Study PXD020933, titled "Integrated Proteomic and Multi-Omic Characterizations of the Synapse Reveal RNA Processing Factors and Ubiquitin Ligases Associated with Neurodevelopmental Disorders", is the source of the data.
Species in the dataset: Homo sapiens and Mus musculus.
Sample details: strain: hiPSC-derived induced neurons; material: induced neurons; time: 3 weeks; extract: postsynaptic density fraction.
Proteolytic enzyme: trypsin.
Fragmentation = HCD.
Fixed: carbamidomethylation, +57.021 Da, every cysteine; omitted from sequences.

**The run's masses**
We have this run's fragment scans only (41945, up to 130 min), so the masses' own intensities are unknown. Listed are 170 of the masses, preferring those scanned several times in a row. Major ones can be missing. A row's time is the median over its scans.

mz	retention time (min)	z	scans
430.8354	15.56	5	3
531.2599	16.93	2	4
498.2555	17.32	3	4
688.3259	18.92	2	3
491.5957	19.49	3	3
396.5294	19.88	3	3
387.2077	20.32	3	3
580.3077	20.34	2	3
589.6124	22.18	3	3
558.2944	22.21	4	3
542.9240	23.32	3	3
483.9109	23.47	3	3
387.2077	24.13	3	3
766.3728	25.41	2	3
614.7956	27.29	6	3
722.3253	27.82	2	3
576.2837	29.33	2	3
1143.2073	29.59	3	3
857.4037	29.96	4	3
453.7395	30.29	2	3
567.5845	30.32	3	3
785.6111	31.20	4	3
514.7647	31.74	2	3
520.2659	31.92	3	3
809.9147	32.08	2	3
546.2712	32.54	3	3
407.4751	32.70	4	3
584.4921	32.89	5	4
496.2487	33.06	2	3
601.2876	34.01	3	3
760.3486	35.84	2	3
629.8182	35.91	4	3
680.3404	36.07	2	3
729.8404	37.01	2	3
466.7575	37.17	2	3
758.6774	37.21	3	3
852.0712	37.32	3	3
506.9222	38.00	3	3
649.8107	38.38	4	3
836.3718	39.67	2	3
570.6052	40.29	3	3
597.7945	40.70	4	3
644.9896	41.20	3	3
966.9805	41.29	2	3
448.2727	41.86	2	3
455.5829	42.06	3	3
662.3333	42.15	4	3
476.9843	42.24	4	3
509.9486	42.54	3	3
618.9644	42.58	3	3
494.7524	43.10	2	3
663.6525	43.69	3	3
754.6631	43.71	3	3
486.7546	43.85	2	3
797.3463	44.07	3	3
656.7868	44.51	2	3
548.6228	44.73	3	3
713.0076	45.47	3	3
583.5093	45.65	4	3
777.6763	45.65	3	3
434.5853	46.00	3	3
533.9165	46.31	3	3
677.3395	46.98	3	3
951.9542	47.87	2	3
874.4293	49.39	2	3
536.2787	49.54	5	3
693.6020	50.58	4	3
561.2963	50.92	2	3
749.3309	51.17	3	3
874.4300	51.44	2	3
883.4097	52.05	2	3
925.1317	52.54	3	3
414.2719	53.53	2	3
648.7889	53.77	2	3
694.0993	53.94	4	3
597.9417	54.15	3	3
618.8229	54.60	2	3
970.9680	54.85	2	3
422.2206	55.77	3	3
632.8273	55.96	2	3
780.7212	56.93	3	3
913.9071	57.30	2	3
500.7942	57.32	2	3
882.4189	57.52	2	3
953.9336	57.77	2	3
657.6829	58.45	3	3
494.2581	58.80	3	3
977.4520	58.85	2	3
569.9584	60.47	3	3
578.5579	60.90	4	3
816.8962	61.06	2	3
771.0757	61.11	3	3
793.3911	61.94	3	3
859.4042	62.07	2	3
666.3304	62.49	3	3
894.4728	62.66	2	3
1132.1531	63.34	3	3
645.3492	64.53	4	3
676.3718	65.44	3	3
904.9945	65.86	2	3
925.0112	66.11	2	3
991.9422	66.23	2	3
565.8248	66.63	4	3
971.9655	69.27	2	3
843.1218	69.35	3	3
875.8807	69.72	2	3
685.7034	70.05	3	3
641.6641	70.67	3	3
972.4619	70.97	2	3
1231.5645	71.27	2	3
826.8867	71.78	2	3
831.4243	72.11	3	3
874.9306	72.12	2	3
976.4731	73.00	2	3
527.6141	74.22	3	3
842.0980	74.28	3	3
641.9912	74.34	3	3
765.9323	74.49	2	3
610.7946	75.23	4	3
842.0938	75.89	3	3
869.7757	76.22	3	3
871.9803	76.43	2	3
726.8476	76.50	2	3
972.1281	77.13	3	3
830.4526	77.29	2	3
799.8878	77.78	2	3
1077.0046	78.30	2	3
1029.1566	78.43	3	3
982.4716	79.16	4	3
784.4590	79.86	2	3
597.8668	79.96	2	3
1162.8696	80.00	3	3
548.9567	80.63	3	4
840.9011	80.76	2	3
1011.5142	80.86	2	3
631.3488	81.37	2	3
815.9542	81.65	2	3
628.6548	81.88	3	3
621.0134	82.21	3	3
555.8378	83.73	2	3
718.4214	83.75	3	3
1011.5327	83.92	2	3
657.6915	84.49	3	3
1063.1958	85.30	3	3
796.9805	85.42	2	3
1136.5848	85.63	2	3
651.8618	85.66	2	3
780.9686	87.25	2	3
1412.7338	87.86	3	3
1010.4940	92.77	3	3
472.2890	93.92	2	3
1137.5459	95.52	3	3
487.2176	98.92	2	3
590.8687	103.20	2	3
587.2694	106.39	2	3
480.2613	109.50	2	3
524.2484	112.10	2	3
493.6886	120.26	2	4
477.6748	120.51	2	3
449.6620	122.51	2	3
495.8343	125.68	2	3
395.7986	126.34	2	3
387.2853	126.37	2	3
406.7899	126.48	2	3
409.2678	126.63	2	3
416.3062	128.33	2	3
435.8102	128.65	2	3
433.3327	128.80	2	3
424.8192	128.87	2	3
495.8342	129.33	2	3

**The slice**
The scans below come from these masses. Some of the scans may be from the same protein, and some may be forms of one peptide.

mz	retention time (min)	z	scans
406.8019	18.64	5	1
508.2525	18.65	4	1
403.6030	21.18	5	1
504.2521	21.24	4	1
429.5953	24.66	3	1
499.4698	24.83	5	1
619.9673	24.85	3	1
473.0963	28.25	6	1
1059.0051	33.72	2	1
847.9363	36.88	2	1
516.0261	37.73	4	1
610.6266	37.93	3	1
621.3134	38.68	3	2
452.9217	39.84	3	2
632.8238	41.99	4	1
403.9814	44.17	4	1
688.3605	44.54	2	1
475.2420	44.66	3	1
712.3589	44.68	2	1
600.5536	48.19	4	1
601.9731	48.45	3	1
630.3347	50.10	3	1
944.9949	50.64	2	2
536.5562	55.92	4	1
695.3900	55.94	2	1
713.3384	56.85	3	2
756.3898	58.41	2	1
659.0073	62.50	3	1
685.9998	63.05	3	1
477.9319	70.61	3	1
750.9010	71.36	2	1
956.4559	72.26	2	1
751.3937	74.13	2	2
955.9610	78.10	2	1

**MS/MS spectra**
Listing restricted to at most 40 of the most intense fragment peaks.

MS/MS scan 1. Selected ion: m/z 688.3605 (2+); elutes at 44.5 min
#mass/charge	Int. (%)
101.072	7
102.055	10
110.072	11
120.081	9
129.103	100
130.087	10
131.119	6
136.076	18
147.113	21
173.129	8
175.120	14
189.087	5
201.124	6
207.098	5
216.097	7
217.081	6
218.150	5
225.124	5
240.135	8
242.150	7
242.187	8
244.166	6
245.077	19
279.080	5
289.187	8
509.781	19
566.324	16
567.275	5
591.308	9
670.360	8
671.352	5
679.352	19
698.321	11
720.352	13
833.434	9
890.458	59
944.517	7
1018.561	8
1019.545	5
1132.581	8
Peptide: EDLKGLEETVSR (0.99)
Source protein: Kinesin heavy chain isoform 5C (KIF5C, O60282)
Matched peaks: 102.055 -> a1, 175.120 -> y1, 217.081 -> a2, 245.077 -> b2, 509.781 -> y9²⁺, 566.324 -> y10²⁺, 591.308 -> y5, 679.352 -> parent-H2O²⁺, 720.352 -> y6, 833.434 -> y7, 890.458 -> y8, 1018.561 -> y9

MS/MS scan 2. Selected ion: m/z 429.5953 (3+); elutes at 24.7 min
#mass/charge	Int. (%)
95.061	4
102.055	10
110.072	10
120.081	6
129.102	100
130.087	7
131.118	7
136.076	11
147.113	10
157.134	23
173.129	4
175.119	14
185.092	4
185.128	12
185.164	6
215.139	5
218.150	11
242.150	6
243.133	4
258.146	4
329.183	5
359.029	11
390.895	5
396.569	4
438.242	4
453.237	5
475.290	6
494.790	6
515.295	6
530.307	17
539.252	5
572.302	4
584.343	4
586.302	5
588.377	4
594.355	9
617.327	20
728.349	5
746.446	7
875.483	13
Peptide: VKALESALKEAK (0.99)
Source protein: Kinesin heavy chain isoform 5C (KIF5C, O60282) (or a close relative)
Matched peaks: 102.055 -> immonium E, 129.102 -> y1-H2O, 130.087 -> y1-NH3, 147.113 -> y1, 218.150 -> y2, 329.183 -> y3-H2O, 396.569 -> y11³⁺, 438.242 -> y8²⁺, 475.290 -> y4, 494.790 -> y9²⁺, 530.307 -> y10²⁺, 588.377 -> y5, 594.355 -> y11²⁺, 746.446 -> y7, 875.483 -> y8

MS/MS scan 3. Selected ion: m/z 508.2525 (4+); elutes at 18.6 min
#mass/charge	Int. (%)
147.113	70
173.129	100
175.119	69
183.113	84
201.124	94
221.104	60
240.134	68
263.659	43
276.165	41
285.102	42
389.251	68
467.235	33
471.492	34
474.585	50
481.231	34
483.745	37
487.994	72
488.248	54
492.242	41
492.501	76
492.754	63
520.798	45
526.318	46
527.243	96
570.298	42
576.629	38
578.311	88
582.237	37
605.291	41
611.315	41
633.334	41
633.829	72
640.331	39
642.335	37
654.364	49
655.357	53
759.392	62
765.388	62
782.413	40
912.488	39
Peptide: M(ox)HEVSFQDKEKEHLTR (0.99)
Source protein: Kinesin heavy chain isoform 5C (KIF5C, O60282)
Matched peaks: 175.119 -> y1, 221.104 -> b2-CH4SO, 263.659 -> y4²⁺, 276.165 -> y2, 285.102 -> b2, 389.251 -> y3, 471.492 -> y15⁴⁺, 520.798 -> y8²⁺, 526.318 -> y4, 578.311 -> y9²⁺, 582.237 -> b5-H2O, 633.334 -> y10-H2O²⁺, 633.829 -> y10-NH3²⁺, 642.335 -> y10²⁺, 655.357 -> y5, 759.392 -> y12²⁺, 912.488 -> y7

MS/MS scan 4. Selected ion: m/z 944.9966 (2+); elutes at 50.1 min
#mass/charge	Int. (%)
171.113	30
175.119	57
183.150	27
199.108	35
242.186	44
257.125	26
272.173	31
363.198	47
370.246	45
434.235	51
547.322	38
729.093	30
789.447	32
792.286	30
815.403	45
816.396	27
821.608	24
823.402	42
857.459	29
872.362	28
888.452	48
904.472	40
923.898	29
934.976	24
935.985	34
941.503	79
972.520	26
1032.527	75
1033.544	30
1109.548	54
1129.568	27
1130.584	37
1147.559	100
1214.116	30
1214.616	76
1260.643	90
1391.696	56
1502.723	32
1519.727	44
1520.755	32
Peptide: LKQQMLDQDELLASTR (0.99)
Source protein: Kinesin heavy chain isoform 5C (KIF5C, O60282)
Matched peaks: 175.119 -> y1, 242.186 -> b2, 257.125 -> int(QQ), 363.198 -> y3, 370.246 -> b3, 434.235 -> y4, 547.322 -> y5, 789.447 -> y7, 815.403 -> y14-H2O²⁺, 857.459 -> b7, 888.452 -> y15²⁺, 904.472 -> y8, 935.985 -> parent-H2O²⁺, 1032.527 -> y9, 1147.559 -> y10, 1260.643 -> y11, 1391.696 -> y12, 1502.723 -> y13-NH3

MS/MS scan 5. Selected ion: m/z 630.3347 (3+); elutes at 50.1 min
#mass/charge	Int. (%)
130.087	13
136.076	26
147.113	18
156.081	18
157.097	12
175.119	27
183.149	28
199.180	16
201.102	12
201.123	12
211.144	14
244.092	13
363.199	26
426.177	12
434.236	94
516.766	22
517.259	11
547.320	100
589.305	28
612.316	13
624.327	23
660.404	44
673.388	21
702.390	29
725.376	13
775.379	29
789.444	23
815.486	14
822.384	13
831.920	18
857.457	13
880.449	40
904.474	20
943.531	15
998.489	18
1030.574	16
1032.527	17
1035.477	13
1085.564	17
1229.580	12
Same neutral mass as scan 4, at another charge and at about the same time. Shared peaks include that scan's b7, y1, y3, y4, y5, y7, y8 and y9.
Peptide: LKQQMLDQDELLASTR (0.99)
Source protein: Kinesin heavy chain isoform 5C (KIF5C, O60282)
Matched peaks: 175.119 -> y1, 244.092 -> int(DQ), 363.199 -> y3, 434.236 -> y4, 516.766 -> y9²⁺, 547.320 -> y5, 612.316 -> b5-NH3, 624.327 -> parent-H2O³⁺, 660.404 -> y6, 789.444 -> y7, 857.457 -> b7, 904.474 -> y8, 1032.527 -> y9, 1229.580 -> b10

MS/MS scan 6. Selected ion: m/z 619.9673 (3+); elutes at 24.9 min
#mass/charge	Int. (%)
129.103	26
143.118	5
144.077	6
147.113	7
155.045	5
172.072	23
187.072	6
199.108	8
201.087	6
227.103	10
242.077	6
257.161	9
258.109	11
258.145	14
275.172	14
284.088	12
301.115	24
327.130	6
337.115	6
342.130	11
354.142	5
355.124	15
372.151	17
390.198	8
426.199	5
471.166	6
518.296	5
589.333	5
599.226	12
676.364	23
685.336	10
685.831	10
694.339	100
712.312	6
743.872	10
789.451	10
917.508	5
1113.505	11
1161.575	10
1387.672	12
Peptide: NGEAVPEDEQISAKDQK (0.99)
Source protein: Kinesin heavy chain isoform 5C (KIF5C, O60282)
Matched peaks: 129.103 -> y1-H2O, 144.077 -> a2, 147.113 -> y1, 155.045 -> b2-NH3, 172.072 -> b2, 187.072 -> int(GE), 199.108 -> int(PE-CO), 201.087 -> int(EA), 227.103 -> int(PE), 257.161 -> y2-H2O, 258.109 -> int(EQ), 258.145 -> y2-NH3, 275.172 -> y2, 284.088 -> b3-NH3, 301.115 -> b3, 342.130 -> int(PED), 354.142 -> b4-H2O, 355.124 -> b4-NH3, 372.151 -> b4, 390.198 -> y3, 518.296 -> y4, 589.333 -> y5, 676.364 -> y6, 685.336 -> y12-H2O²⁺, 685.831 -> y12-NH3²⁺, 694.339 -> y12²⁺, 712.312 -> int(PEDEQI), 743.872 -> y13²⁺, 789.451 -> y7, 917.508 -> y8, 1161.575 -> y10, 1387.672 -> y12

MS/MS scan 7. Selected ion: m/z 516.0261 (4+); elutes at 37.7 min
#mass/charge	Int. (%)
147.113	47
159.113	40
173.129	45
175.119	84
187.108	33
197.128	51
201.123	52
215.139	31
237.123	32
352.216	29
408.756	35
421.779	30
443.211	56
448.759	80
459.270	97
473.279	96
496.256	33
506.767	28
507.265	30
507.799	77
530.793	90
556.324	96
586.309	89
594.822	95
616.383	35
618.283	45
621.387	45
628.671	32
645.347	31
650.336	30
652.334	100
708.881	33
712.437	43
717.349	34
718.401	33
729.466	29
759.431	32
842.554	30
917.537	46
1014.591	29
Peptide: LKQQM(ox)LDQDELLASTRR (0.99)
Source protein: Kinesin heavy chain isoform 5C (KIF5C, O60282)
Matched peaks: 175.119 -> y1, 352.216 -> y6²⁺, 408.756 -> y7²⁺, 473.279 -> y8²⁺, 530.793 -> y9²⁺, 586.309 -> y10-NH3²⁺, 594.822 -> y10²⁺, 645.347 -> b5, 652.334 -> y11²⁺, 708.881 -> y12²⁺

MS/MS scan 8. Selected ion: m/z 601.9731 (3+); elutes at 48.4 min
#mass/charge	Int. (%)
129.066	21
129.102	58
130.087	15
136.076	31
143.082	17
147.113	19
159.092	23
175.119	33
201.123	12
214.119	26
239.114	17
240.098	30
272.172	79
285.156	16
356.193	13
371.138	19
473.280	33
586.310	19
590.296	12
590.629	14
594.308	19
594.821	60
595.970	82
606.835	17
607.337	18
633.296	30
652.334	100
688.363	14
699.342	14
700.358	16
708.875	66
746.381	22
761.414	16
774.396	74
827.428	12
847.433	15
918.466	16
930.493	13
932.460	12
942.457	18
Compared with scan 7, this peptide measures about 257.18 Da lighter. Shared peaks include scan 7's y1, y8²⁺, y10²⁺, y11²⁺ and y12²⁺.
Peptide: QQMLDQDELLASTRR (0.90)
Source protein: Kinesin heavy chain isoform 5C (KIF5C, O60282)
Matched peaks: 175.119 -> y1, 239.114 -> b2-H2O, 240.098 -> b2-NH3, 371.138 -> b3-NH3, 473.280 -> y8²⁺, 586.310 -> y10-NH3²⁺, 594.821 -> y10²⁺, 595.970 -> parent-H2O³⁺, 652.334 -> y11²⁺, 700.358 -> y12-NH3²⁺, 708.875 -> y12²⁺, 774.396 -> y13²⁺

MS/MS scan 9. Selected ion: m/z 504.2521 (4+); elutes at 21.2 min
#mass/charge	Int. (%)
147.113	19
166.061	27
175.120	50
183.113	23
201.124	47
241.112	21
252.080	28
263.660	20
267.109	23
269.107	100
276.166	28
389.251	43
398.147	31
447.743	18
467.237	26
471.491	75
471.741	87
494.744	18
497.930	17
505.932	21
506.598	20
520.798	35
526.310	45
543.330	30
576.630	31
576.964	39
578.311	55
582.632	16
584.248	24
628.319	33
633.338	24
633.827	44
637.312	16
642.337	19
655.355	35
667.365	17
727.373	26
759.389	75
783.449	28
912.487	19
Against scan 3, this peptide measures about 16.00 Da lighter. Recurring here: scan 3's y4²⁺, y5, y7, y8²⁺, y9²⁺, y10²⁺, y12²⁺ and y15⁴⁺. Shifted by that mass: scan 3's b2 to 269.107.
Peptide: MHEVSFQDKEKEHLTR (0.99)
Source protein: Kinesin heavy chain isoform 5C (KIF5C, O60282)
Matched peaks: 175.120 -> y1, 241.112 -> a2, 263.660 -> y4²⁺, 267.109 -> int(HE), 269.107 -> b2, 276.166 -> y2, 389.251 -> y3, 398.147 -> b3, 447.743 -> y7-H2O²⁺, 471.491 -> y15⁴⁺, 471.741 -> y15⁴⁺ iso1, 506.598 -> y12³⁺, 520.798 -> y8²⁺, 526.310 -> y4, 578.311 -> y9²⁺, 582.632 -> y14³⁺, 584.248 -> b5, 628.319 -> y15³⁺, 633.338 -> y10-H2O²⁺, 633.827 -> y10-NH3²⁺, 642.337 -> y10²⁺, 655.355 -> y5, 759.389 -> y12²⁺, 783.449 -> y6, 912.487 -> y7

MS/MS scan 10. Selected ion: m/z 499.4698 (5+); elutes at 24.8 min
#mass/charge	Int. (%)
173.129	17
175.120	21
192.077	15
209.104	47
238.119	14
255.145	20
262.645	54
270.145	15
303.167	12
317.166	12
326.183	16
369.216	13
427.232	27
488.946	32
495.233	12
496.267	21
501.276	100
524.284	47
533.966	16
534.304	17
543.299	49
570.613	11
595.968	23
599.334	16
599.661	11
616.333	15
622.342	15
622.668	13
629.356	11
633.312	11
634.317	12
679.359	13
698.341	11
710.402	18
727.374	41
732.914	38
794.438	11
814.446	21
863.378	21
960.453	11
Peptide: AHSAQIAKPIRPGHYPASSPTAVH (0.90)
Source protein: Kinesin heavy chain isoform 5C (KIF5C, O60282)
Matched peaks: 209.104 -> b2, 255.145 -> y2, 262.645 -> y5²⁺, 270.145 -> int(PTA), 326.183 -> y3, 369.216 -> int(PTAV), 427.232 -> y4, 488.946 -> b14³⁺, 495.233 -> b5, 524.284 -> y5, 543.299 -> b15³⁺, 599.334 -> b17³⁺, 679.359 -> b7, 732.914 -> b14²⁺, 814.446 -> b15²⁺

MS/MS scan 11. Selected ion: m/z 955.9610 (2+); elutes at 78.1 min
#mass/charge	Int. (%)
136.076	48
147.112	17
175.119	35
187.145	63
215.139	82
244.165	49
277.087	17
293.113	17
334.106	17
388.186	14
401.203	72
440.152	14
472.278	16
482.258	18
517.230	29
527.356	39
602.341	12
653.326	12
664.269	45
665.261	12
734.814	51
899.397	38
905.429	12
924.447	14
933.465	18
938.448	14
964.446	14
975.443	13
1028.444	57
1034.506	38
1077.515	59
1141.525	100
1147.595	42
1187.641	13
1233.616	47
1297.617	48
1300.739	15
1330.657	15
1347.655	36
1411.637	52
Peptide: TLADVNGVIEEEFTM(ox)AR (0.99)
Source protein: Kinesin heavy chain isoform 5C (KIF5C, O60282)
Matched peaks: 175.119 -> y1, 187.145 -> a2, 215.139 -> b2, 401.203 -> b4, 482.258 -> b5-H2O, 653.326 -> b7-H2O, 899.397 -> y7, 905.429 -> y16²⁺, 1028.444 -> y8, 1077.515 -> y9-CH4SO, 1141.525 -> y9, 1233.616 -> y11-CH4SO, 1297.617 -> y11, 1347.655 -> y12-CH4SO, 1411.637 -> y12

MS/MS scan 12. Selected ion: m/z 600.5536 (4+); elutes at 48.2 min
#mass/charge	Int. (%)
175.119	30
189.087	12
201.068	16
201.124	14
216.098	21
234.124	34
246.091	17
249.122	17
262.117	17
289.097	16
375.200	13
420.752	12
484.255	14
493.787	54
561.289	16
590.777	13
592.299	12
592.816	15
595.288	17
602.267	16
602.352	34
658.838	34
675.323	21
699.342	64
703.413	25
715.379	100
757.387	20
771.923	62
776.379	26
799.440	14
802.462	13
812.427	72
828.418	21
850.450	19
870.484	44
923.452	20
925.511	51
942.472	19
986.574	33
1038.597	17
Peptide: MNASERELAACQLLISQHEAK (0.90)
Source protein: Kinesin heavy chain isoform 5C (KIF5C, O60282)
Matched peaks: 201.124 -> y2-NH3, 246.091 -> b2, 484.255 -> y4, 595.288 -> y5-NH3, 699.342 -> y6, 812.427 -> y7, 925.511 -> y8, 1038.597 -> y9

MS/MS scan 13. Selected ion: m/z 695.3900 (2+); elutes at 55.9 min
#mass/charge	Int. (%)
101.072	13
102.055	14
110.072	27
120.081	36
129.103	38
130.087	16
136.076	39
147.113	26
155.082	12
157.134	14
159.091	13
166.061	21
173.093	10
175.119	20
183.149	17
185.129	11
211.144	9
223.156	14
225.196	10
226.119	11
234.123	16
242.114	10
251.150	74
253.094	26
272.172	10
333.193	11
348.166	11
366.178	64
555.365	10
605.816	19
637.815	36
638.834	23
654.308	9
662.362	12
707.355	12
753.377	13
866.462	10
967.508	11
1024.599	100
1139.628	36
Peptide: LHDPQLMGIIPR (0.99)
Source protein: Kinesin heavy chain isoform 5C (KIF5C, O60282) (or a close relative)
Matched peaks: 101.072 -> immonium Q, 110.072 -> immonium H, 175.119 -> y1, 183.149 -> int(IP-CO), 211.144 -> int(IP), 223.156 -> a2, 226.119 -> int(PQ), 251.150 -> b2, 253.094 -> int(HD), 272.172 -> y2, 348.166 -> b3-H2O, 366.178 -> b3, 555.365 -> y5, 1024.599 -> y9, 1139.628 -> y10

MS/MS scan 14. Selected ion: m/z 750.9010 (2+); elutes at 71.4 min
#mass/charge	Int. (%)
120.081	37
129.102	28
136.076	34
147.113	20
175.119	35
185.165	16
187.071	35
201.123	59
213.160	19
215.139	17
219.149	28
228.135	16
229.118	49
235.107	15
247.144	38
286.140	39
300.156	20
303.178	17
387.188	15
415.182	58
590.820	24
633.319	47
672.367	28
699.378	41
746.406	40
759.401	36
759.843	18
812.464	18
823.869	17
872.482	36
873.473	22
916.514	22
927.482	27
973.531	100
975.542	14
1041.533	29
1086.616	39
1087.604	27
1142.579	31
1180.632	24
Peptide: DLGEIGGIIGTNDVK (0.99)
Source protein: Kinesin heavy chain isoform 5C (KIF5C, O60282)
Matched peaks: 129.102 -> y1-H2O, 147.113 -> y1, 201.123 -> a2, 228.135 -> int(IGG), 229.118 -> b2, 286.140 -> b3, 300.156 -> int(LGE), 387.188 -> a4, 415.182 -> b4, 633.319 -> y6, 746.406 -> y7, 916.514 -> y9, 973.531 -> y10, 1086.616 -> y11
Looks chimeric with: LLSRPQDALEGVVLSPSLEAR (3+, m/z 750.75): 175.119 -> y1, 672.367 -> y6, 759.401 -> y7, 872.482 -> y8, 1180.632 -> b11

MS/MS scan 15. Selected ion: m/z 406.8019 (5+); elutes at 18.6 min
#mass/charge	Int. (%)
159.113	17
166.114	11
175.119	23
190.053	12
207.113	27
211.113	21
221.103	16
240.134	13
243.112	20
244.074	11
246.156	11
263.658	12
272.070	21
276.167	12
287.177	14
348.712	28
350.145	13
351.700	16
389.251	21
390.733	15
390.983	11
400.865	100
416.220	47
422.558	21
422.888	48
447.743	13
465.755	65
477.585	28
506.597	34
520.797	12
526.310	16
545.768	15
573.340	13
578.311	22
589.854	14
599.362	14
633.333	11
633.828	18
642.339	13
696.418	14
Same neutral mass as scan 3, at another charge and at about the same time. Shared peaks include scan 3's y1, y2, y3, y4, y4²⁺, y8²⁺, y9²⁺ and y10²⁺.
Peptide: M(ox)HEVSFQDKEKEHLTR (0.99)
Source protein: Kinesin heavy chain isoform 5C (KIF5C, O60282)
Matched peaks: 175.119 -> y1, 221.103 -> b2-CH4SO, 263.658 -> y4²⁺, 276.167 -> y2, 350.145 -> b3-CH4SO, 389.251 -> y3, 447.743 -> y7-H2O²⁺, 477.585 -> y11³⁺, 506.597 -> y12³⁺, 520.797 -> y8²⁺, 526.310 -> y4, 578.311 -> y9²⁺, 633.333 -> y10-H2O²⁺, 633.828 -> y10-NH3²⁺, 642.339 -> y10²⁺

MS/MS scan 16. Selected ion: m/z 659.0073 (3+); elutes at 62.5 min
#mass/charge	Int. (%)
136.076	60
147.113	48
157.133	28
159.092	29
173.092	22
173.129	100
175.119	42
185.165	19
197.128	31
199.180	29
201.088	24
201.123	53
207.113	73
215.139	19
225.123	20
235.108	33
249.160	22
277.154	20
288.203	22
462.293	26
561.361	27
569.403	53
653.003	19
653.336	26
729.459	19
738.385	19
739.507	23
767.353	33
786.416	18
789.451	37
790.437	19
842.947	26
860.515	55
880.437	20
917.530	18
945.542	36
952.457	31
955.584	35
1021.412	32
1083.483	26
Peptide: QLEESQDSLSEELAKLR (0.90)
Source protein: Kinesin heavy chain isoform 5C (KIF5C, O60282)
Matched peaks: 175.119 -> y1, 225.123 -> b2-NH3, 288.203 -> y2, 653.003 -> parent-H2O³⁺, 653.336 -> parent-NH3³⁺, 729.459 -> y6, 738.385 -> y13²⁺, 945.542 -> y8

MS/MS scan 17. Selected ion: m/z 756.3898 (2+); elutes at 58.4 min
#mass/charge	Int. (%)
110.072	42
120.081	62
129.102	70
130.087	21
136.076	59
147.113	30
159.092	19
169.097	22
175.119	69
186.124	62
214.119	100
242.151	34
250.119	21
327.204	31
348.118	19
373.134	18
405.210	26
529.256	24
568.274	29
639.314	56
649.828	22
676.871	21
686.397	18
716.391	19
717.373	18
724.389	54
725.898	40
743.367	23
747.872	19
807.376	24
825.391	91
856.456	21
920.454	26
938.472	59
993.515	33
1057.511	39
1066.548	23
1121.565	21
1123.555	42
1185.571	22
Peptide: NVIQHLEM(ox)ELNR (0.99)
Source protein: Kinesin heavy chain isoform 5C (KIF5C, O60282)
Matched peaks: 110.072 -> immonium H, 175.119 -> y1, 186.124 -> a2, 214.119 -> b2, 327.204 -> b3, 529.256 -> y8²⁺, 649.828 -> y10²⁺, 724.389 -> parent-CH4SO²⁺, 743.367 -> y6-CH4SO, 747.872 -> parent-NH3²⁺, 807.376 -> y6, 856.456 -> y7-CH4SO, 920.454 -> y7, 993.515 -> y8-CH4SO, 1057.511 -> y8, 1121.565 -> y9-CH4SO, 1185.571 -> y9
Looks chimeric with: DSSTGQLWAYTER (2+, m/z 757.35): 405.210 -> y3, 568.274 -> y4, 639.314 -> y5, 825.391 -> y6, 938.472 -> y7, 1123.555 -> y9

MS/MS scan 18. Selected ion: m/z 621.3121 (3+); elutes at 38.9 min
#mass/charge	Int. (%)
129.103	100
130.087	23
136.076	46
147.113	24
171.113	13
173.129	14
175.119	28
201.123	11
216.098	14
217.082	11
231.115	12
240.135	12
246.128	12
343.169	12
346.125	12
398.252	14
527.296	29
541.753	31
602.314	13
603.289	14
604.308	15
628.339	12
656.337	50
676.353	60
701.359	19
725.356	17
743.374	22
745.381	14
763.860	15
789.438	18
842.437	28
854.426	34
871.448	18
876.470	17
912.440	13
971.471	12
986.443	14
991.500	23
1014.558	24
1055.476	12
Peptide: RQLEESQDSLSEELAK (0.99)
Source protein: Kinesin heavy chain isoform 5C (KIF5C, O60282)
Matched peaks: 129.103 -> y1-H2O, 130.087 -> y1-NH3, 147.113 -> y1, 201.123 -> y2-NH3, 346.125 -> int(EES), 398.252 -> b3, 527.296 -> b4, 628.339 -> a5, 656.337 -> b5, 676.353 -> y6, 725.356 -> b6-H2O, 743.374 -> b6, 789.438 -> y7, 876.470 -> y8, 991.500 -> y9, 1055.476 -> b9-H2O

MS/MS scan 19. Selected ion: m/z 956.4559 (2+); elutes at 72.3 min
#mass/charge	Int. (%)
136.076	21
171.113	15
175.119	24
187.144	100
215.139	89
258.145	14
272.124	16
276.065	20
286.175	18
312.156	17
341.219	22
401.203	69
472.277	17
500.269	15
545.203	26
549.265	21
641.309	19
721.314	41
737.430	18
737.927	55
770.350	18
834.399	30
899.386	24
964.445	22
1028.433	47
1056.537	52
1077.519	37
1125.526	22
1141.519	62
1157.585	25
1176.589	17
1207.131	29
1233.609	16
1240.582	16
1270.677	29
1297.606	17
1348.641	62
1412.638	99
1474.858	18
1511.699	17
Relative to scan 11, this peptide measures about 0.99 Da heavier. The peaks in common include that scan's b2, b4, y1, y7, y8, y9 and y11. Shifted by that mass: scan 11's y12 to 1412.638.
Peptide: TLADVN(deam)GVIEEEFTM(ox)AR (0.99)
Source protein: Kinesin heavy chain isoform 5C (KIF5C, O60282)
Matched peaks: 175.119 -> y1, 187.144 -> a2, 215.139 -> b2, 272.124 -> int(VN(deam)G), 286.175 -> b3, 401.203 -> b4, 472.277 -> a5, 500.269 -> b5, 641.309 -> y5, 770.350 -> y6, 899.386 -> y7, 1028.433 -> y8, 1077.519 -> y9-CH4SO, 1125.526 -> b11-NH3, 1141.519 -> y9, 1176.589 -> y10-CH4SO, 1233.609 -> y11-CH4SO, 1240.582 -> y10, 1297.606 -> y11, 1348.641 -> y12-CH4SO, 1412.638 -> y12, 1511.699 -> y13

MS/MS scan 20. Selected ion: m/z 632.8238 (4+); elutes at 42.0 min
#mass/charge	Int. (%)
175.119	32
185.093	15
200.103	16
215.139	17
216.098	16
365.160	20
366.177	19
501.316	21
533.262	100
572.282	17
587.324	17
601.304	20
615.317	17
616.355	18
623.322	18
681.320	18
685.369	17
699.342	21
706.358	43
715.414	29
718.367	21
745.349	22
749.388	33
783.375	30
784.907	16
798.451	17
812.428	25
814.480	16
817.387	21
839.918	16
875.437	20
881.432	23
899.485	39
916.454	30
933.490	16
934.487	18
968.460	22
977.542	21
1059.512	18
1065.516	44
Peptide: KMNASERELAACQLLISQHEAK with an M+1 precursor (0.85)
Source protein: Kinesin heavy chain isoform 5C (KIF5C, O60282)
Matched peaks: 601.304 -> b11²⁺, 681.320 -> b12²⁺, 699.342 -> y6, 745.349 -> b13²⁺, 812.428 -> y7

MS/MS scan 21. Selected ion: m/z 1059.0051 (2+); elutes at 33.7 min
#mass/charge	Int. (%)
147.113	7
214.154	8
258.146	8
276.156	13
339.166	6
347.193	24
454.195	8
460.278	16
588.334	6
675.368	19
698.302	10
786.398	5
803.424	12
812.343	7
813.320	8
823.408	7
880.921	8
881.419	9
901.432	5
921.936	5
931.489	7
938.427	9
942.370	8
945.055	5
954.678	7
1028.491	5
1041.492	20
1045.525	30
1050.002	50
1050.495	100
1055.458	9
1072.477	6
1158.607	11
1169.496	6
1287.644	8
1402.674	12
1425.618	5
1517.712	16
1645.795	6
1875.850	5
Peptide: QLDDKDDEINQQSQLAEK (0.99)
Source protein: Kinesin heavy chain isoform 5C (KIF5C, O60282)
Matched peaks: 147.113 -> y1, 214.154 -> a2, 258.146 -> y2-H2O, 276.156 -> y2, 339.166 -> b3-H2O, 347.193 -> y3, 454.195 -> b4-H2O, 460.278 -> y4, 588.334 -> y5, 675.368 -> y6, 698.302 -> b6-NH3, 786.398 -> y7-NH3, 803.424 -> y7, 812.343 -> b7-H2O, 813.320 -> b7-NH3, 823.408 -> y14²⁺, 880.921 -> y15²⁺, 881.419 -> y15²⁺ iso1, 931.489 -> y8, 938.427 -> y16²⁺, 942.370 -> b8-NH3, 1028.491 -> y9-NH3, 1045.525 -> y9, 1050.002 -> parent-H2O²⁺, 1050.495 -> parent-NH3²⁺, 1055.458 -> b9-NH3, 1072.477 -> b9, 1158.607 -> y10, 1169.496 -> b10-NH3, 1287.644 -> y11, 1402.674 -> y12, 1425.618 -> b12-NH3, 1517.712 -> y13, 1645.795 -> y14, 1875.850 -> y16

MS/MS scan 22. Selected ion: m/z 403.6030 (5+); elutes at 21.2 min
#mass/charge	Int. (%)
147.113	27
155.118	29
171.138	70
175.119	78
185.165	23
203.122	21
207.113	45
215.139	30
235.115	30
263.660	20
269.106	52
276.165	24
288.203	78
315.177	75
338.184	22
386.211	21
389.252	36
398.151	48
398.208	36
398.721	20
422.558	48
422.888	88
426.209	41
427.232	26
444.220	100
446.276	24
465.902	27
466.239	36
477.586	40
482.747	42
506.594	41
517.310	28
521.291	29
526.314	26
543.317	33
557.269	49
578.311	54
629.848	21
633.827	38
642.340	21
Same neutral mass as scan 9, at another charge and at about the same time. The peaks in common include that scan's y1, y2, y3, y4, y4²⁺, y9²⁺, y10²⁺ and y12³⁺.
Peptide: MHEVSFQDKEKEHLTR (0.99)
Source protein: Kinesin heavy chain isoform 5C (KIF5C, O60282)
Matched peaks: 175.119 -> y1, 263.660 -> y4²⁺, 269.106 -> b2, 276.165 -> y2, 389.252 -> y3, 398.151 -> b3, 477.586 -> y11³⁺, 506.594 -> y12³⁺, 526.314 -> y4, 578.311 -> y9²⁺, 633.827 -> y10-NH3²⁺, 642.340 -> y10²⁺

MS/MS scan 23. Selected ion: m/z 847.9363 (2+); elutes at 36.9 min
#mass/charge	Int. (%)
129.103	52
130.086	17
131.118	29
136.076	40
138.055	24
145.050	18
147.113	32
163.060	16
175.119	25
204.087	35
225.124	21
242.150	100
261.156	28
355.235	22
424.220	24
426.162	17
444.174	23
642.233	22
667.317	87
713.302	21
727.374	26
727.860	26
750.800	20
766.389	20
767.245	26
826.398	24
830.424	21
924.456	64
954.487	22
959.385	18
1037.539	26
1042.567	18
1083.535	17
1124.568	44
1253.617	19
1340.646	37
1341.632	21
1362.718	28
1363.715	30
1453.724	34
Peptide: LQLEQEKLSSDYNK (0.99)
Source protein: Kinesin heavy chain isoform 5C (KIF5C, O60282)
Matched peaks: 129.103 -> y1-H2O, 130.086 -> y1-NH3, 136.076 -> immonium Y, 147.113 -> y1, 225.124 -> b2-NH3, 242.150 -> b2, 261.156 -> y2, 355.235 -> b3, 424.220 -> y3, 713.302 -> y6, 727.374 -> y12²⁺, 826.398 -> y7, 954.487 -> y8, 1083.535 -> y9, 1340.646 -> y11, 1453.724 -> y12

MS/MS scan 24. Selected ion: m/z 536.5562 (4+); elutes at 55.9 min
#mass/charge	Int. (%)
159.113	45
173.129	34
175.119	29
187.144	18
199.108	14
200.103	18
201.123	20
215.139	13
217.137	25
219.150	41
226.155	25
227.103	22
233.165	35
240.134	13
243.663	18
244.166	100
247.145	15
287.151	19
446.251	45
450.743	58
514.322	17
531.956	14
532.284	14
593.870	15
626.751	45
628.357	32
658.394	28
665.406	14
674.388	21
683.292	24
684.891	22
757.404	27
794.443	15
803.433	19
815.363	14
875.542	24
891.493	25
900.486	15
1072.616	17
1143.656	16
Peptide: FRPLNEAEILRGDKFIPK (0.90)
Source protein: Kinesin heavy chain isoform 5C (KIF5C, O60282)
Matched peaks: 226.155 -> y2-H2O, 244.166 -> y2, 287.151 -> b2-NH3, 514.322 -> b4, 593.870 -> y10²⁺, 628.357 -> b5, 658.394 -> y11²⁺, 757.404 -> b6

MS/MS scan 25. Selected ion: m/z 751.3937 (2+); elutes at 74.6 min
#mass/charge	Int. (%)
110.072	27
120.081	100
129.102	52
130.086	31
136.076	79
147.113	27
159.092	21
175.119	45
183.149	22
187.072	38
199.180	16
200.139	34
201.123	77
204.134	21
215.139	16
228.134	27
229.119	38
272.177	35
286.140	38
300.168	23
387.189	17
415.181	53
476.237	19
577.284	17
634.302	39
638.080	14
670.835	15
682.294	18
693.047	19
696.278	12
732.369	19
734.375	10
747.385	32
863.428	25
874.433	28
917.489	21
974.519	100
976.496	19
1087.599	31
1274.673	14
Against scan 14, the neutral mass is about 0.99 Da heavier. Recurring here: scan 14's b2, b3, b4 and y1. Moved by the same mass: scan 14's y6 to 634.302, y7 to 747.385, y9 to 917.489, y10 to 974.519, y11 to 1087.599.
Peptide: DLGEIGGIIGTN(deam)DVK (0.90)
Source protein: Kinesin heavy chain isoform 5C (KIF5C, O60282)
Matched peaks: 129.102 -> y1-H2O, 130.086 -> y1-NH3, 147.113 -> y1, 187.072 -> int(GE), 201.123 -> a2, 228.134 -> int(IGG), 229.119 -> b2, 286.140 -> b3, 387.189 -> a4, 415.181 -> b4, 476.237 -> y4, 577.284 -> y5, 634.302 -> y6, 747.385 -> y7, 917.489 -> y9, 974.519 -> y10, 1087.599 -> y11

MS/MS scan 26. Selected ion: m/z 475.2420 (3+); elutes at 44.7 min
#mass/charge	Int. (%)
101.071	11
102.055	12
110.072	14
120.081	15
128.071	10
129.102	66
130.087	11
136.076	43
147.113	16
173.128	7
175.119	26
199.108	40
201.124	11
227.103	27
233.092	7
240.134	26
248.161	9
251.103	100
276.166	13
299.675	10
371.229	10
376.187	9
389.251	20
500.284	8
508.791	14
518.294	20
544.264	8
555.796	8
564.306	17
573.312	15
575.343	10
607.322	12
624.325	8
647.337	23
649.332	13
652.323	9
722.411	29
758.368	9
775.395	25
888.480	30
Peptide: DYEKIQEELTR (0.99)
Source protein: Kinesin heavy chain isoform 5C (KIF5C, O60282)
Matched peaks: 101.071 -> immonium Q, 102.055 -> immonium E, 136.076 -> immonium Y, 175.119 -> y1, 251.103 -> a2, 276.166 -> y2, 371.229 -> int(EKI), 389.251 -> y3, 500.284 -> y4-H2O, 508.791 -> y8²⁺, 518.294 -> y4, 564.306 -> y9-H2O²⁺, 573.312 -> y9²⁺, 647.337 -> y5, 758.368 -> y6-NH3, 775.395 -> y6, 888.480 -> y7

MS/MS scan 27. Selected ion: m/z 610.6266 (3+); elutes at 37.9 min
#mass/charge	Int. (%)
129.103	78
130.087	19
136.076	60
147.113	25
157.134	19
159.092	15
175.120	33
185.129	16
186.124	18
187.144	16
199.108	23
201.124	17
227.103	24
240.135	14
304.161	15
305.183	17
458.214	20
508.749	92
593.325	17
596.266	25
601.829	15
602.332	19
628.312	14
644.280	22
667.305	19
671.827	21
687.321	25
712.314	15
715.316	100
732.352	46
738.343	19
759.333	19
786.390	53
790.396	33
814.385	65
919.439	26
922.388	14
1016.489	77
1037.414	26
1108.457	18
Peptide: WRN(deam)GEAVPEDEQISAK (0.95)
Source protein: Kinesin heavy chain isoform 5C (KIF5C, O60282)
Matched peaks: 129.103 -> y1-H2O, 130.087 -> y1-NH3, 147.113 -> y1, 159.092 -> immonium W, 199.108 -> int(PE-CO), 201.124 -> y2-NH3, 227.103 -> int(PE), 305.183 -> y3, 458.214 -> b3, 508.749 -> y9²⁺, 644.280 -> b5, 687.321 -> a6, 712.314 -> int(PEDEQI), 715.316 -> b6, 786.390 -> a7, 790.396 -> y7, 814.385 -> b7, 919.439 -> y8, 1016.489 -> y9

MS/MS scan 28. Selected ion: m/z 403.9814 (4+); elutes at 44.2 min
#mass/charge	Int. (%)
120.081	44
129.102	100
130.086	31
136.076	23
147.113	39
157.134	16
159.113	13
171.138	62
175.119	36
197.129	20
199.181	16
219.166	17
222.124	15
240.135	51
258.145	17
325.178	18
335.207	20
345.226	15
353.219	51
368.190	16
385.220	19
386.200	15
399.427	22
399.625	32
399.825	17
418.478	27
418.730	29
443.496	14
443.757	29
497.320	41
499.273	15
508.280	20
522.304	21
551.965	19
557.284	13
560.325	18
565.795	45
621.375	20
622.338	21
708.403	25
Peptide: QKIIDEIRDLNQK (0.90)
Source protein: Kinesin heavy chain isoform 5C (KIF5C, O60282)
Matched peaks: 129.102 -> y1-H2O, 130.086 -> y1-NH3, 147.113 -> y1, 240.135 -> b2-NH3, 258.145 -> y2-NH3, 353.219 -> b3-NH3, 385.220 -> int(IRD), 443.757 -> y7²⁺, 499.273 -> y8-H2O²⁺, 508.280 -> y8²⁺, 557.284 -> y9-NH3²⁺, 565.795 -> y9²⁺, 622.338 -> y10²⁺

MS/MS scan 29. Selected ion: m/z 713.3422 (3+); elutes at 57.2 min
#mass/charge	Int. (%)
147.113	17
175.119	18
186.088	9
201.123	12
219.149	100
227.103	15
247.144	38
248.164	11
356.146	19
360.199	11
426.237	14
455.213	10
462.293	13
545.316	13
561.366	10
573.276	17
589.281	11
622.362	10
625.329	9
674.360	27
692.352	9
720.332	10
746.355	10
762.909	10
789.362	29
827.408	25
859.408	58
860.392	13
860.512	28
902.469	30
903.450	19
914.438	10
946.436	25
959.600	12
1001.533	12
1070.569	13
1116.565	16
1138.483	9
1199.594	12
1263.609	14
Peptide: FVSSPEEVM(ox)DVIDEGKANR (0.99)
Source protein: Kinesin heavy chain isoform 5C (KIF5C, O60282)
Matched peaks: 175.119 -> y1, 186.088 -> int(AN), 219.149 -> a2, 227.103 -> int(PE), 247.144 -> b2, 356.146 -> int(PEE), 360.199 -> y3, 455.213 -> int(PEEV), 545.316 -> y5, 674.360 -> y6, 746.355 -> y13²⁺, 827.408 -> y15-CH4SO²⁺, 859.408 -> y15²⁺, 902.469 -> y8, 914.438 -> y17-CH4SO²⁺, 946.436 -> y17²⁺, 1001.533 -> y9, 1116.565 -> y10, 1263.609 -> y11

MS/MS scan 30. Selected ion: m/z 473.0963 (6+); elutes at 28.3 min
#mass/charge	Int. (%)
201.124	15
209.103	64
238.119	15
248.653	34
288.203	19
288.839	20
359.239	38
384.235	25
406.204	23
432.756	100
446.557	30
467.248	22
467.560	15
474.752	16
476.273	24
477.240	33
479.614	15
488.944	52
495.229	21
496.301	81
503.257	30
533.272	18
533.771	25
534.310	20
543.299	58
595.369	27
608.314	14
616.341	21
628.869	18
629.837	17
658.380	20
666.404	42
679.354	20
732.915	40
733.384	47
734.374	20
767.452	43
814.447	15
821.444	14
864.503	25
Compared with scan 10, the neutral mass is about 340.22 Da heavier. The peaks in common include scan 10's b2, b5, b7, b14²⁺, b14³⁺, b15²⁺ and b15³⁺. Moved by the same mass, divided by the ion's charge: that scan's y2 to 595.369 (y5 here), y3 to 666.404 (y6 here), y4 to 767.452 (y7 here), y5 to 864.503 (y8 here), y5²⁺ to 432.756 (y8²⁺ here).
Peptide: AHSAQIAKPIRPGHYPASSPTAVHAIR (0.99)
Source protein: Kinesin heavy chain isoform 5C (KIF5C, O60282)
Matched peaks: 209.103 -> b2, 248.653 -> y4²⁺, 288.203 -> y2, 288.839 -> y8³⁺, 359.239 -> y3, 384.235 -> y7²⁺, 432.756 -> y8²⁺, 476.273 -> y9²⁺, 488.944 -> b14³⁺, 495.229 -> b5, 496.301 -> y4, 543.299 -> b15³⁺, 595.369 -> y5, 608.314 -> b6, 658.380 -> int(PIRPGH), 666.404 -> y6, 679.354 -> b7, 732.915 -> b14²⁺, 767.452 -> y7, 814.447 -> b15²⁺, 864.503 -> y8

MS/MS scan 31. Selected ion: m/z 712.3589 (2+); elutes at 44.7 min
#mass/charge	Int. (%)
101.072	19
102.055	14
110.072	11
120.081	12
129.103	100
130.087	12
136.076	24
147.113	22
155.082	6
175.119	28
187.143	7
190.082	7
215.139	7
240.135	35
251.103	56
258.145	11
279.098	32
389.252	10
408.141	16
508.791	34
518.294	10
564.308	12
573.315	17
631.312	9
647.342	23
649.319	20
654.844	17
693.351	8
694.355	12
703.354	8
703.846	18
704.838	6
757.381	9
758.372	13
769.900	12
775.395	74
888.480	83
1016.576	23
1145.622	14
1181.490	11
The same neutral mass as scan 26, in a different charge state and at about the same time. Recurring here: that scan's y1, y3, y4, y5, y6, y7, y8²⁺ and y9²⁺.
Peptide: DYEKIQEELTR (0.99)
Source protein: Kinesin heavy chain isoform 5C (KIF5C, O60282)
Matched peaks: 101.072 -> immonium Q, 102.055 -> immonium E, 136.076 -> immonium Y, 175.119 -> y1, 187.143 -> int(LT-CO), 215.139 -> int(LT), 240.135 -> int(EK-H2O), 251.103 -> a2, 258.145 -> int(EK), 279.098 -> b2, 389.252 -> y3, 408.141 -> b3, 508.791 -> y8²⁺, 518.294 -> y4, 564.308 -> y9-H2O²⁺, 573.315 -> y9²⁺, 631.312 -> b5-H2O, 647.342 -> y5, 649.319 -> b5, 654.844 -> y10²⁺, 703.354 -> parent-H2O²⁺, 703.846 -> parent-NH3²⁺, 757.381 -> y6-H2O, 758.372 -> y6-NH3, 775.395 -> y6, 888.480 -> y7, 1016.576 -> y8, 1145.622 -> y9

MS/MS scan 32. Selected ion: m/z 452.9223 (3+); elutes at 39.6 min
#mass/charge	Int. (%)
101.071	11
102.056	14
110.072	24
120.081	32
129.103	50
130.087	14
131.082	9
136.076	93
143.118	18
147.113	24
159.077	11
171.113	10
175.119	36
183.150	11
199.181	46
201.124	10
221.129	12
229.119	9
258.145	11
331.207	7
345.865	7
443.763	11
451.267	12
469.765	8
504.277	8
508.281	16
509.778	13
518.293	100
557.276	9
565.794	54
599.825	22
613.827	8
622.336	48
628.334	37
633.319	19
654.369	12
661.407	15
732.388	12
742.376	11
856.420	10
Against scan 28, this peptide measures about 256.15 Da lighter. Shared peaks include scan 28's y1, y7²⁺, y8²⁺, y9²⁺ and y10²⁺.
Peptide: IIDEIRDLNQK (0.99)
Source protein: Kinesin heavy chain isoform 5C (KIF5C, O60282)
Matched peaks: 101.071 -> immonium Q, 102.056 -> immonium E, 129.103 -> y1-H2O, 130.087 -> y1-NH3, 147.113 -> y1, 199.181 -> a2, 258.145 -> y2-NH3, 443.763 -> y7²⁺, 508.281 -> y8²⁺, 557.276 -> y9-NH3²⁺, 565.794 -> y9²⁺, 613.827 -> y10-NH3²⁺, 622.336 -> y10²⁺

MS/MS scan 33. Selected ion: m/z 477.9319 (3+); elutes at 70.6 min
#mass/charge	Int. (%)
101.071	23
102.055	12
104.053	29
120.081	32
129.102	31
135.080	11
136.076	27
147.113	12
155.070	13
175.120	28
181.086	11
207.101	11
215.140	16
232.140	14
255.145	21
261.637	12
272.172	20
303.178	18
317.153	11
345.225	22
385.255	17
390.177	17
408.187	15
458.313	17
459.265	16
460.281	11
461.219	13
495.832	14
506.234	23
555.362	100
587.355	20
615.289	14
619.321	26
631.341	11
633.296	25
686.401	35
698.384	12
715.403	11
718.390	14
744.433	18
Relative to scan 13, this peptide measures about 42.01 Da heavier. Shared peaks include scan 13's y1, y2 and y5. Moved by the same mass: scan 13's b3 to 408.187.
Peptide: (ac)-LHDPQLMGIIPR (0.90)
Source protein: Kinesin heavy chain isoform 5C (KIF5C, O60282) (or a close relative)
Matched peaks: 101.071 -> immonium Q, 104.053 -> immonium M, 175.120 -> y1, 255.145 -> y2-NH3, 272.172 -> y2, 317.153 -> b5²⁺, 385.255 -> y3, 390.177 -> b3-H2O, 408.187 -> b3, 555.362 -> y5, 615.289 -> b5-H2O, 633.296 -> b5, 686.401 -> y6

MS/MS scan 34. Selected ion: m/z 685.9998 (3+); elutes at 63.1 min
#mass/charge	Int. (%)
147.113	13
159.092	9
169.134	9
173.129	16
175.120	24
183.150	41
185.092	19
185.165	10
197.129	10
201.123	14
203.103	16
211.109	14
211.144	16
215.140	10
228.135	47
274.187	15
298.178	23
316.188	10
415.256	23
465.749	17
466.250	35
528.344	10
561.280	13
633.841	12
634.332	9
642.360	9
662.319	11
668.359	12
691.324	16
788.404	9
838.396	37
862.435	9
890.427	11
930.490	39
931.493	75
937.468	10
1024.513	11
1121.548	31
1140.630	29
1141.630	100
Peptide: TTIVICCSPSVFNEAETK (0.99)
Source protein: Kinesin heavy chain isoform 5C (KIF5C, O60282)
Matched peaks: 147.113 -> y1, 185.092 -> b2-H2O, 203.103 -> b2, 298.178 -> b3-H2O, 316.188 -> b3, 415.256 -> b4, 528.344 -> b5, 561.280 -> y10²⁺, 691.324 -> y6, 838.396 -> y7, 937.468 -> y8, 1121.548 -> y10

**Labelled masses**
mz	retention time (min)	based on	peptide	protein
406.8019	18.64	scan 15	M(ox)HEVSFQDKEKEHLTR	KIF5C
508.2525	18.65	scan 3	M(ox)HEVSFQDKEKEHLTR	KIF5C
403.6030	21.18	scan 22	MHEVSFQDKEKEHLTR	KIF5C
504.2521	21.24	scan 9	MHEVSFQDKEKEHLTR	KIF5C
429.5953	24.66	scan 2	VKALESALKEAK	KIF5C (or a close relative)
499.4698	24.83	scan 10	AHSAQIAKPIRPGHYPASSPTAVH	KIF5C
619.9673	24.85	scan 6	NGEAVPEDEQISAKDQK	KIF5C
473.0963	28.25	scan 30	AHSAQIAKPIRPGHYPASSPTAVHAIR	KIF5C
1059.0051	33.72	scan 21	QLDDKDDEINQQSQLAEK	KIF5C
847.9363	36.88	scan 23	LQLEQEKLSSDYNK	KIF5C
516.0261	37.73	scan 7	LKQQM(ox)LDQDELLASTRR	KIF5C
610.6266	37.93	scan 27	WRN(deam)GEAVPEDEQISAK	KIF5C
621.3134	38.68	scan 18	RQLEESQDSLSEELAK	KIF5C
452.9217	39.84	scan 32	IIDEIRDLNQK	KIF5C
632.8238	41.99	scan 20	KMNASERELAACQLLISQHEAK with an M+1 precursor	KIF5C
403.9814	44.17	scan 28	QKIIDEIRDLNQK	KIF5C
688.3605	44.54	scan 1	EDLKGLEETVSR	KIF5C
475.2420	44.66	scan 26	DYEKIQEELTR	KIF5C
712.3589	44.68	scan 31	DYEKIQEELTR	KIF5C
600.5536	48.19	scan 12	MNASERELAACQLLISQHEAK	KIF5C
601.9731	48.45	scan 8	QQMLDQDELLASTRR	KIF5C
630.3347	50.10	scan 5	LKQQMLDQDELLASTR	KIF5C
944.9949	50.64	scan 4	LKQQMLDQDELLASTR	KIF5C
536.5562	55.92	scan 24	FRPLNEAEILRGDKFIPK	KIF5C
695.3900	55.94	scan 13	LHDPQLMGIIPR	KIF5C (or a close relative)
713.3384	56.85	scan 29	FVSSPEEVM(ox)DVIDEGKANR	KIF5C
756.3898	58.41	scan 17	NVIQHLEM(ox)ELNR	KIF5C
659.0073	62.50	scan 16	QLEESQDSLSEELAKLR	KIF5C
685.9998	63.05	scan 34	TTIVICCSPSVFNEAETK	KIF5C
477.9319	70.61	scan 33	(ac)-LHDPQLMGIIPR	KIF5C (or a close relative)
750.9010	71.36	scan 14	DLGEIGGIIGTNDVK	KIF5C
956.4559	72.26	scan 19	TLADVN(deam)GVIEEEFTM(ox)AR	KIF5C
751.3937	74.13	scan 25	DLGEIGGIIGTN(deam)DVK	KIF5C
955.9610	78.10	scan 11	TLADVNGVIEEEFTM(ox)AR	KIF5C

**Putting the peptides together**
- Scans 1, 2, 3, 4, 5, 6, 7, 8, 9, 10, 11, 12, 13, 14, 15, 16, 17, 18, 19, 20, 21, 22, 23, 24, 25, 26, 27, 28, 29, 30, 31, 32, 33 and 34: 26 peptides of Kinesin heavy chain isoform 5C (KIF5C, O60282). These scans cover residues 15-32, 100-111, 173-191, 298-315, 358-388, 427-472, 557-588, 618-639, 655-672, 677-692, 729-755, 782-793, 876-887 and 917-943 of its 957 residues. 2 of the peptides could also come from a close relative.